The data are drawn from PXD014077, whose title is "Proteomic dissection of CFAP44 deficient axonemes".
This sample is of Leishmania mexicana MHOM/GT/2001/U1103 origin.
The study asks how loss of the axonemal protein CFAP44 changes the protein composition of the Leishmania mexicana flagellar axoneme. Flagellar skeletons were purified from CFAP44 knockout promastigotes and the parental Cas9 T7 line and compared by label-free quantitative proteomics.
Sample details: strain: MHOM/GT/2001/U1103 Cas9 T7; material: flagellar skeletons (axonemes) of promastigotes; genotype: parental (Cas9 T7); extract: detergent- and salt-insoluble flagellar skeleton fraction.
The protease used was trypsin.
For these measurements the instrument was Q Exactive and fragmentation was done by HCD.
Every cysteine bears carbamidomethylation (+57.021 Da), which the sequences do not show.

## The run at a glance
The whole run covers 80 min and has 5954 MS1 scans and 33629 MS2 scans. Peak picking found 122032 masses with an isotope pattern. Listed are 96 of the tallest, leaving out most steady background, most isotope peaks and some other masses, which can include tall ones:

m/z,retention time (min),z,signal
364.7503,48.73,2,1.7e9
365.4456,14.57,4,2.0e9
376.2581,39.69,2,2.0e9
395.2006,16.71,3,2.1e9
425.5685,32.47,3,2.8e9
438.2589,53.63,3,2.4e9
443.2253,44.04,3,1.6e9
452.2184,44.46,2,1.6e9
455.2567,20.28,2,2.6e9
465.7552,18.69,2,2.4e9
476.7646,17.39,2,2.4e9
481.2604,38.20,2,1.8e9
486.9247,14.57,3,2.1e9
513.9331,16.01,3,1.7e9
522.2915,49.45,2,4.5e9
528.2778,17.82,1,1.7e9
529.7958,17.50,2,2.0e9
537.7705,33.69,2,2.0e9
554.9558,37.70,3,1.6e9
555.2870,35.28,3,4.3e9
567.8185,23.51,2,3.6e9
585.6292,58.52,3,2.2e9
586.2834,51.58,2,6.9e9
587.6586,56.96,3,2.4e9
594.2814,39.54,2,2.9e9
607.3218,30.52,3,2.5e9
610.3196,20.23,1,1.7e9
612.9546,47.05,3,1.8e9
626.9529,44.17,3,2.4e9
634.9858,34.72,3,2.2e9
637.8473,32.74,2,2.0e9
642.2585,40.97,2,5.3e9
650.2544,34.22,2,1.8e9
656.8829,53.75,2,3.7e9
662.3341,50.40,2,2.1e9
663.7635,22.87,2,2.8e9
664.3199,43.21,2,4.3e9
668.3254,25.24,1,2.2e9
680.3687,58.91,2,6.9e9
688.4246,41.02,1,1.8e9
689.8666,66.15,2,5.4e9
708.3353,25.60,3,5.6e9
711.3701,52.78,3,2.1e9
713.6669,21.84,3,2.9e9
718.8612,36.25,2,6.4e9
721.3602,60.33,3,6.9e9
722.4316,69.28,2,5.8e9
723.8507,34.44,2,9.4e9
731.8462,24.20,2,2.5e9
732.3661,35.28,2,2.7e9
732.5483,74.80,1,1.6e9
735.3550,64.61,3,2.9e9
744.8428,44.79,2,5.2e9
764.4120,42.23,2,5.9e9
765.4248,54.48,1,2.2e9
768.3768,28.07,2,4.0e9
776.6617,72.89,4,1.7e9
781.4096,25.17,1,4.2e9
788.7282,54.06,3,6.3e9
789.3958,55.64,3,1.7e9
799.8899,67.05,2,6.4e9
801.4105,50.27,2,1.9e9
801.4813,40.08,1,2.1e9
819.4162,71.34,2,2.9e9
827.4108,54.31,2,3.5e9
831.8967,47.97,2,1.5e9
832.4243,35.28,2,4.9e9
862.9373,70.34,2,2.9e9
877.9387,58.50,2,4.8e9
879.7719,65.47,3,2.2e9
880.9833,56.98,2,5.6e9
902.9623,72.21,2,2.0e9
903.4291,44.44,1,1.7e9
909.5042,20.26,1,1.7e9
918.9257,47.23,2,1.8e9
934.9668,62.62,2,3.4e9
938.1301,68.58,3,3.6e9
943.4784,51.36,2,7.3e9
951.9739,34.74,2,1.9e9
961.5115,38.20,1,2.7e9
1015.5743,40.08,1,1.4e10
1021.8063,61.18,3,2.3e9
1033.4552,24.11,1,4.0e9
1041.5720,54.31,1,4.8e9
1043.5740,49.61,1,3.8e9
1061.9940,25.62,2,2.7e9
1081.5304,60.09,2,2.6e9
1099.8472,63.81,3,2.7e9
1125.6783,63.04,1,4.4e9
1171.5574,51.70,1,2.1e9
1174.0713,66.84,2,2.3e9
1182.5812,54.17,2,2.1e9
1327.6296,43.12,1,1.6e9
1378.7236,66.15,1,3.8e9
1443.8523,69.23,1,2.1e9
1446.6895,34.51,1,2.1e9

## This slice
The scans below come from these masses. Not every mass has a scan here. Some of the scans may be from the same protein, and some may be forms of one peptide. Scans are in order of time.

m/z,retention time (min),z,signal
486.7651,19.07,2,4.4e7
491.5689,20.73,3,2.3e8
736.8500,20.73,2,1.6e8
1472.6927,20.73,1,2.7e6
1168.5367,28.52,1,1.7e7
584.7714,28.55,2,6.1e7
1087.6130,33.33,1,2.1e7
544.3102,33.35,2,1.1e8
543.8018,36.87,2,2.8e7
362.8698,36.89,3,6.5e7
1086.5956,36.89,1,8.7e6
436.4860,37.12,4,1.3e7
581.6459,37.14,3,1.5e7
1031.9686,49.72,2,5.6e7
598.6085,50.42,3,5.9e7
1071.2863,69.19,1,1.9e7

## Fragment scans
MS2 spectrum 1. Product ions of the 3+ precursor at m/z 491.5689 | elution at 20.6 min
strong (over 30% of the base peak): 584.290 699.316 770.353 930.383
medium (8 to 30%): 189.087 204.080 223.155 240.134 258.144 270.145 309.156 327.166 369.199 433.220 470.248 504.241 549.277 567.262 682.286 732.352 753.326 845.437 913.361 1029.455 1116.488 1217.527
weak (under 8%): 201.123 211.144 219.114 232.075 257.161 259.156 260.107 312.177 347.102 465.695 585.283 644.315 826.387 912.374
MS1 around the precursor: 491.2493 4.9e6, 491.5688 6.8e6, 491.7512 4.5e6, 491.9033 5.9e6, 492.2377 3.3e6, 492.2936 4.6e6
Fragment assignments:
mz,ion
312.177,y2
369.199,y3
470.248,y4
584.290,y5
699.316,y6
770.353,y7
930.383,y8
465.695,y8^2
1029.455,y9
1116.488,y10
1217.527,y11
567.262,y5-NH3
682.286,y6-NH3
753.326,y7-NH3
912.374,y8-H2O
913.361,y8-NH3
189.087,TS internal
201.123,VT internal
204.080,CA-CO internal
232.075,CA internal
240.134,GVT-H2O internal
258.144,GVT internal
260.107,VC internal
347.102,CAD internal
Proposed peptide: VGVTSVCADNTGHR (firm)
Protein: Cilia- and flagella-associated protein 52 (LMXM_28_1110, E9AZS9)

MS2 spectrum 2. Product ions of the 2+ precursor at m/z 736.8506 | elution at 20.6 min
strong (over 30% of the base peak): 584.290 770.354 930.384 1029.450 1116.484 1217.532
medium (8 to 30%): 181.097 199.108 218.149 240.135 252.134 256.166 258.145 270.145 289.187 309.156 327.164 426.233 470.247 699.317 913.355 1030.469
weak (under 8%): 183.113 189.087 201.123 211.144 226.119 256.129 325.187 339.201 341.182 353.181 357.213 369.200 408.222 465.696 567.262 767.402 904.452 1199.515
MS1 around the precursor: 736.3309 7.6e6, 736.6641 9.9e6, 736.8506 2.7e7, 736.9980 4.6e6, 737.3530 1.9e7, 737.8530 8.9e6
The same neutral mass as scan 1, in a different charge state and at about the same time. Shared peaks include scan 1's y5, y6, y7, y8, y8^2, y9, y10 and y11.
Fragment assignments:
mz,ion
369.200,y3
470.247,y4
584.290,y5
699.317,y6
770.354,y7
930.384,y8
465.696,y8^2
1029.450,y9
1116.484,y10
1217.532,y11
256.166,b3
357.213,b4
567.262,y5-NH3
913.355,y8-NH3
1199.515,y11-H2O
339.201,b4-H2O
426.233,b5-H2O
183.113,VT-H2O internal
189.087,TS internal
201.123,VT internal
240.135,GVT-H2O internal
258.145,GVT internal
Proposed peptide: VGVTSVCADNTGHR (firm)
Protein: Cilia- and flagella-associated protein 52 (LMXM_28_1110, E9AZS9)
Probable second peptide in the scan: APTATANGDCANSAHSEYVAAK (3+), giving y2 218.149, b3 270.145, y3 289.187, b4 341.182, y8 904.452

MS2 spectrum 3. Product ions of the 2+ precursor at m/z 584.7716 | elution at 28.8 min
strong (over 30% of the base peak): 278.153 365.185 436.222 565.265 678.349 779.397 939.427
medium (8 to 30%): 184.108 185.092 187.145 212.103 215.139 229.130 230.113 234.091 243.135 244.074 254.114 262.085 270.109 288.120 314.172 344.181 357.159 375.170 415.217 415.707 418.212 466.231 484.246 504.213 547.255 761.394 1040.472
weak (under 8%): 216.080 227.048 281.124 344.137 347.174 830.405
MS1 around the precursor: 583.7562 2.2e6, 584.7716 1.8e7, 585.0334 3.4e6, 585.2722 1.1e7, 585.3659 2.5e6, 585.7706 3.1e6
Fragment assignments:
mz,ion
278.153,y2
365.185,y3
436.222,y4
565.265,y5
678.349,y6
779.397,y7
939.427,y8
1040.472,y9
230.113,b3
347.174,y3-H2O
418.212,y4-H2O
547.255,y5-H2O
212.103,b3-H2O
187.145,TL-CO internal
215.139,TL internal
234.091,TC-CO internal
243.135,LE internal
244.074,TC-H2O internal
262.085,TC internal
270.109,EAS-H2O internal
288.120,EAS internal
314.172,LEA internal
344.181,TLE internal
357.159,CTL-H2O internal
375.170,CTL internal
415.217,TLEA internal
504.213,CTLE internal
Proposed peptide: GATCTLEASMK (firm)
Protein: Cilia- and flagella-associated protein 52 (LMXM_28_1110, E9AZS9)

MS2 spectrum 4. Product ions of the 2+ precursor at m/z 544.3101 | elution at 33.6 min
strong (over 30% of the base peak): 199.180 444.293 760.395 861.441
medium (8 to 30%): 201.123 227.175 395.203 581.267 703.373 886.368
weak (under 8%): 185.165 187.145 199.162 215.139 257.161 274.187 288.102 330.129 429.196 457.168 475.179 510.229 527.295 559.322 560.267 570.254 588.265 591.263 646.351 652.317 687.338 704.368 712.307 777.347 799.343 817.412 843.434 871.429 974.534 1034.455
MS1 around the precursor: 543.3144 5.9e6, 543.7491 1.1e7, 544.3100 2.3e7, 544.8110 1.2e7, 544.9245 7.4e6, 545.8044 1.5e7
Fragment assignments:
mz,ion
274.187,y2
444.293,y4
559.322,y5
646.351,y6
703.373,y7
760.395,y8
861.441,y9
974.534,y10
227.175,b2
257.161,y2-NH3
843.434,y9-H2O
199.180,a2
187.145,IT-CO internal
215.139,IT internal
Proposed peptide: IITGGSDGLVR (firm)
Protein: Cilia- and flagella-associated protein 52 (LMXM_28_1110, E9AZS9)

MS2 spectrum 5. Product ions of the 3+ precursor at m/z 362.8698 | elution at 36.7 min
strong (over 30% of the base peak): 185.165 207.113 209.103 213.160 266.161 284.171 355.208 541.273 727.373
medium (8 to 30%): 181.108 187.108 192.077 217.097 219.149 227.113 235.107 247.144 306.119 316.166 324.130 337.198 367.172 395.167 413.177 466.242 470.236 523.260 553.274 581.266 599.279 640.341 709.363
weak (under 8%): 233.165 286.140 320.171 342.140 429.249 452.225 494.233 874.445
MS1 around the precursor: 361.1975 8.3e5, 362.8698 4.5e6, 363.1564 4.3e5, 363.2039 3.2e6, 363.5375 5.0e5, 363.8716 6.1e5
Fragment assignments:
mz,ion
284.171,y2
355.208,y3
470.236,y4
541.273,y5
640.341,y6
727.373,y7
874.445,y8
213.160,b2
266.161,y2-H2O
337.198,y3-H2O
452.225,y4-H2O
523.260,y5-H2O
709.363,y7-H2O
429.249,b4-H2O
185.165,a2
181.108,AH-CO internal
187.108,SV internal
207.113,FS-CO internal
209.103,AH internal
217.097,FS-H2O internal
219.149,VF-CO internal
235.107,FS internal
247.144,VF internal
286.140,VAD internal
324.130,DAH internal
395.167,ADAH internal
Proposed peptide: LVFSVADAHK (firm)
Protein: Cilia- and flagella-associated protein 52 (LMXM_28_1110, E9AZS9)

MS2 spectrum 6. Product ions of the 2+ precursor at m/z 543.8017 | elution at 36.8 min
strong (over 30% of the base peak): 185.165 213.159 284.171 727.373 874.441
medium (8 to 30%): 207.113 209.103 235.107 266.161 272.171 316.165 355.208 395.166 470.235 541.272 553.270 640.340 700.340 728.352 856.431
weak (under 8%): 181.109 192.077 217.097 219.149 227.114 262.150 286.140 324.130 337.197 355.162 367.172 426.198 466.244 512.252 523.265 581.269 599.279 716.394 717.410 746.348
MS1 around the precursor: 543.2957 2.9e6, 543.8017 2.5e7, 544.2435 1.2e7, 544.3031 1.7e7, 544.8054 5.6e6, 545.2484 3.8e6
The same neutral mass as scan 5, at another charge and at about the same time. Recurring here: scan 5's b2, y2, y3, y4, y5, y6, y7 and y8.
Fragment assignments:
mz,ion
284.171,y2
355.208,y3
470.235,y4
541.272,y5
640.340,y6
727.373,y7
874.441,y8
213.159,b2
266.161,y2-H2O
337.197,y3-H2O
523.265,y5-H2O
856.431,y8-H2O
185.165,a2
181.109,AH-CO internal
207.113,FS-CO internal
209.103,AH internal
217.097,FS-H2O internal
235.107,FS internal
286.140,VAD internal
324.130,DAH internal
395.166,ADAH internal
Proposed peptide: LVFSVADAHK (firm)
Protein: Cilia- and flagella-associated protein 52 (LMXM_28_1110, E9AZS9)

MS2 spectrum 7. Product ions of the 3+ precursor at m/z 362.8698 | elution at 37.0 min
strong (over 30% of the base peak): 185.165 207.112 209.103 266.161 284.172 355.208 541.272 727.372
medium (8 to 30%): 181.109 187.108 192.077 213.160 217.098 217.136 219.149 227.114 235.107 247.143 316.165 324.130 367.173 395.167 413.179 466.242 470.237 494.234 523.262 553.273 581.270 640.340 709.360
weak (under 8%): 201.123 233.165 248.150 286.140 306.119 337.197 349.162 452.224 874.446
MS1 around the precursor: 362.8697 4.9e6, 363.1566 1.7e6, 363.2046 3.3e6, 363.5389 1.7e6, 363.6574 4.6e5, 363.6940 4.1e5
The same precursor as scan 5 and at about the same time. Recurring here: that scan's b2, y2, y3, y4, y5, y6, y7 and y8.
Fragment assignments:
mz,ion
284.172,y2
355.208,y3
470.237,y4
541.272,y5
640.340,y6
727.372,y7
874.446,y8
213.160,b2
266.161,y2-H2O
337.197,y3-H2O
452.224,y4-H2O
523.262,y5-H2O
709.360,y7-H2O
185.165,a2
181.109,AH-CO internal
187.108,SV internal
207.112,FS-CO internal
209.103,AH internal
217.098,FS-H2O internal
219.149,VF-CO internal
235.107,FS internal
247.143,VF internal
286.140,VAD internal
324.130,DAH internal
395.167,ADAH internal
Proposed peptide: LVFSVADAHK (firm)
Protein: Cilia- and flagella-associated protein 52 (LMXM_28_1110, E9AZS9)

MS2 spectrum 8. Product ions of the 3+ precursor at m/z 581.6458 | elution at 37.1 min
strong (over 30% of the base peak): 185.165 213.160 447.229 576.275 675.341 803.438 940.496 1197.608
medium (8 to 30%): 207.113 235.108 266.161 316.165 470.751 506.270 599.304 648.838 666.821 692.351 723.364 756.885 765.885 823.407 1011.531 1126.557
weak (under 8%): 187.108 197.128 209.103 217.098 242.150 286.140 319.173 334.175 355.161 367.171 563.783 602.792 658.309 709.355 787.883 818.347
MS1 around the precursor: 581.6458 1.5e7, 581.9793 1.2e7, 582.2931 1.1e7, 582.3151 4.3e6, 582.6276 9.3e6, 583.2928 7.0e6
Against scan 6, the neutral mass is about 656.33 Da heavier. Shared peaks include that scan's b2. Shifted by that mass: scan 6's y3 to 1011.531 (y9 here), y4 to 1126.557 (y10 here), y5 to 1197.608 (y11 here).
Fragment assignments:
mz,ion
319.173,y3
447.229,y4
576.275,y5
675.341,y6
1011.531,y9
506.270,y9^2
1126.557,y10
563.783,y10^2
1197.608,y11
599.304,y11^2
692.351,y13^2
765.885,y14^2
213.160,b2
803.438,b8
940.496,b9
470.751,b9^2
658.309,y6-NH3
756.885,y14-H2O^2
185.165,a2
187.108,SV internal
207.113,FS-CO internal
209.103,AH internal
217.098,FS-H2O internal
235.108,FS internal
266.161,HK internal
286.140,VAD internal
316.165,VFS-H2O internal
334.175,VFS internal
Proposed peptide: LVFSVADAHKVEQGSR (firm)
Protein: Cilia- and flagella-associated protein 52 (LMXM_28_1110, E9AZS9)

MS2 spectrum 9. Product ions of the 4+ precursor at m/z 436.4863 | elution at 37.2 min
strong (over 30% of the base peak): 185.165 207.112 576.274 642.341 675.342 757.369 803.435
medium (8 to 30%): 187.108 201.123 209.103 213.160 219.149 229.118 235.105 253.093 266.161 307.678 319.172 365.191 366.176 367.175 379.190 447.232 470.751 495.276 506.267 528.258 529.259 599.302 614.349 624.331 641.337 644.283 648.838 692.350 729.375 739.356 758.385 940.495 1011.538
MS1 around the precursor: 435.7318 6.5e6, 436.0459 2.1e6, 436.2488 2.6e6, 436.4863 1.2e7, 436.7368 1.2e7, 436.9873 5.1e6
The same neutral mass as scan 8, at another charge and at about the same time. Recurring here: scan 8's y3, y4, y5, y6, y9, y9^2, y11^2 and y13^2.
Fragment assignments:
mz,ion
319.172,y3
447.232,y4
576.274,y5
675.342,y6
1011.538,y9
506.267,y9^2
599.302,y11^2
692.350,y13^2
213.160,b2
803.435,b8
940.495,b9
470.751,b9^2
648.838,b12^2
757.369,y14-NH3^2
185.165,a2
187.108,SV internal
201.123,VE-CO internal
207.112,FS-CO internal
209.103,AH internal
229.118,VE internal
235.105,FS internal
266.161,HK internal
Proposed peptide: LVFSVADAHKVEQGSR (firm)
Protein: Cilia- and flagella-associated protein 52 (LMXM_28_1110, E9AZS9)

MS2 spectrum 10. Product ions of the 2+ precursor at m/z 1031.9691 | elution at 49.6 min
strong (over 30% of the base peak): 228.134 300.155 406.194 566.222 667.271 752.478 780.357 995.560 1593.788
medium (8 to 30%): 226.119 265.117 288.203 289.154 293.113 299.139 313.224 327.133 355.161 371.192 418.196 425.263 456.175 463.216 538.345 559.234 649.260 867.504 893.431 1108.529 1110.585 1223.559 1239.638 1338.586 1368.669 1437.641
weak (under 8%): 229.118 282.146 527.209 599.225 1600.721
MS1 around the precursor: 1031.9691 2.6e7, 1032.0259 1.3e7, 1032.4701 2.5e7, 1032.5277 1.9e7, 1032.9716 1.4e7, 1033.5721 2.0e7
Fragment assignments:
mz,ion
406.194,y4
566.222,y5
667.271,y6
780.357,y7
893.431,y8
1108.529,y10
1223.559,y11
1338.586,y12
1437.641,y13
1600.721,y14
300.155,b3
463.216,b4
649.260,y6-H2O
282.146,b3-H2O
229.118,VE internal
265.117,EY-CO internal
293.113,EY internal
299.139,YY-CO internal
327.133,YY internal
456.175,EYY internal
Proposed peptide: AVEYYVDDSQLITCGSDK (firm)
Protein: Cilia- and flagella-associated protein 52 (LMXM_28_1110, E9AZS9)
Probable second peptide in the scan: VAGLEPQEEDQDTILHIR (2+), giving b3 228.134, y2 288.203, y3 425.263, y4 538.345, y6 752.478, y7 867.504, y8 995.560, y9 1110.585, y10 1239.638, y11 1368.669, y13 1593.788

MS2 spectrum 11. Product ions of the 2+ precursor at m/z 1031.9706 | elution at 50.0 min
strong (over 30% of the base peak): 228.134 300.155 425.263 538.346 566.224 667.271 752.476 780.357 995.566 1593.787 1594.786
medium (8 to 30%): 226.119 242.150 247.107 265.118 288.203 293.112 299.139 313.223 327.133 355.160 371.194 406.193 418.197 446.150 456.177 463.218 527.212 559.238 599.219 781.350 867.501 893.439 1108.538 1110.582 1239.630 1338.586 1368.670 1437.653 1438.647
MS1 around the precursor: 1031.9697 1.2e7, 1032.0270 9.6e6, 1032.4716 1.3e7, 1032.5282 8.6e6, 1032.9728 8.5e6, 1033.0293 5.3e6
The same precursor as scan 10 and at about the same time. Shared peaks include scan 10's y4, y5, y6, y7, y8, y10, y12 and y13.
Fragment assignments:
mz,ion
406.193,y4
566.224,y5
667.271,y6
780.357,y7
893.439,y8
1108.538,y10
1338.586,y12
1437.653,y13
300.155,b3
463.218,b4
446.150,DDSQ internal
456.177,EYY internal
1438.647,y13 iso1
Proposed peptide: AVEYYVDDSQLITCGSDK (firm)
Protein: Cilia- and flagella-associated protein 52 (LMXM_28_1110, E9AZS9)
Probable second peptide in the scan: VAGLEPQEEDQDTILHIR (2+), giving b3 228.134, y2 288.203, y3 425.263, y4 538.346, y6 752.476, y7 867.501, y8 995.566, y10 1239.630, y11 1368.670, y13 1593.787

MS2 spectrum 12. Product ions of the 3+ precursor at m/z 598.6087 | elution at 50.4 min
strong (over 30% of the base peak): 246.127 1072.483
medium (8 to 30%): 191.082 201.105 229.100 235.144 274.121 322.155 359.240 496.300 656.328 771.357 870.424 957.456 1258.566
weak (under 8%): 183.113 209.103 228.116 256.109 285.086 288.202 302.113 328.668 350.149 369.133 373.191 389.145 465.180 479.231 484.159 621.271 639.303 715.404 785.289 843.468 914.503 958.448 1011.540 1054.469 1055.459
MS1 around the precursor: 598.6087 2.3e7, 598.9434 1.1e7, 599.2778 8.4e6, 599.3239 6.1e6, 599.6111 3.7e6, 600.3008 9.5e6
Fragment assignments:
mz,ion
288.202,y2
359.240,y3
496.300,y4
656.328,y5
328.668,y5^2
771.357,y6
870.424,y7
957.456,y8
479.231,y8^2
1072.483,y9
1258.566,y10
274.121,b2
373.191,b3
639.303,y5-NH3
1054.469,y9-H2O
1055.459,y9-NH3
621.271,y10-NH3^2
256.109,b2-H2O
246.127,a2
209.103,HA internal
302.113,WD internal
322.155,YW-CO internal
350.149,YW internal
369.133,CHA internal
389.145,WDS internal
465.180,YWD internal
484.159,DCHA internal
Proposed peptide: CIVYWDSVDCHAIR (firm)
Protein: Cilia- and flagella-associated protein 52 (LMXM_28_1110, E9AZS9)

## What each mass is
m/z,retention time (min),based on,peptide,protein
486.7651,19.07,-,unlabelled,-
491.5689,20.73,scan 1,VGVTSVCADNTGHR,Cilia- and flagella-associated protein 52 (E9AZS9)
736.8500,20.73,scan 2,VGVTSVCADNTGHR,Cilia- and flagella-associated protein 52 (E9AZS9)
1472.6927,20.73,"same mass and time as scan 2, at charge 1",VGVTSVCADNTGHR,Cilia- and flagella-associated protein 52 (E9AZS9)
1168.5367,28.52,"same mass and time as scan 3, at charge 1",GATCTLEASMK,Cilia- and flagella-associated protein 52 (E9AZS9)
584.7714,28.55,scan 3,GATCTLEASMK,Cilia- and flagella-associated protein 52 (E9AZS9)
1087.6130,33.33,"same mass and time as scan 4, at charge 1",IITGGSDGLVR,Cilia- and flagella-associated protein 52 (E9AZS9)
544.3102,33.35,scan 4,IITGGSDGLVR,Cilia- and flagella-associated protein 52 (E9AZS9)
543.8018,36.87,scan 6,LVFSVADAHK,Cilia- and flagella-associated protein 52 (E9AZS9)
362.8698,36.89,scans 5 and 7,LVFSVADAHK,Cilia- and flagella-associated protein 52 (E9AZS9)
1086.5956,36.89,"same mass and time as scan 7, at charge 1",LVFSVADAHK,Cilia- and flagella-associated protein 52 (E9AZS9)
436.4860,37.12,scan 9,LVFSVADAHKVEQGSR,Cilia- and flagella-associated protein 52 (E9AZS9)
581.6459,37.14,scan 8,LVFSVADAHKVEQGSR,Cilia- and flagella-associated protein 52 (E9AZS9)
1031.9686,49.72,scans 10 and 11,AVEYYVDDSQLITCGSDK,Cilia- and flagella-associated protein 52 (E9AZS9)
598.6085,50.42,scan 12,CIVYWDSVDCHAIR,Cilia- and flagella-associated protein 52 (E9AZS9)
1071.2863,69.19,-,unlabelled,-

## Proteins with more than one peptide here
- Scans 1, 2, 3, 4, 5, 6, 7, 8, 9, 10, 11 and 12: 7 peptides of Cilia- and flagella-associated protein 52 (LMXM_28_1110, E9AZS9). These scans cover residues 400-415, 423-447, 453-463 and 512-543 of its 629 residues.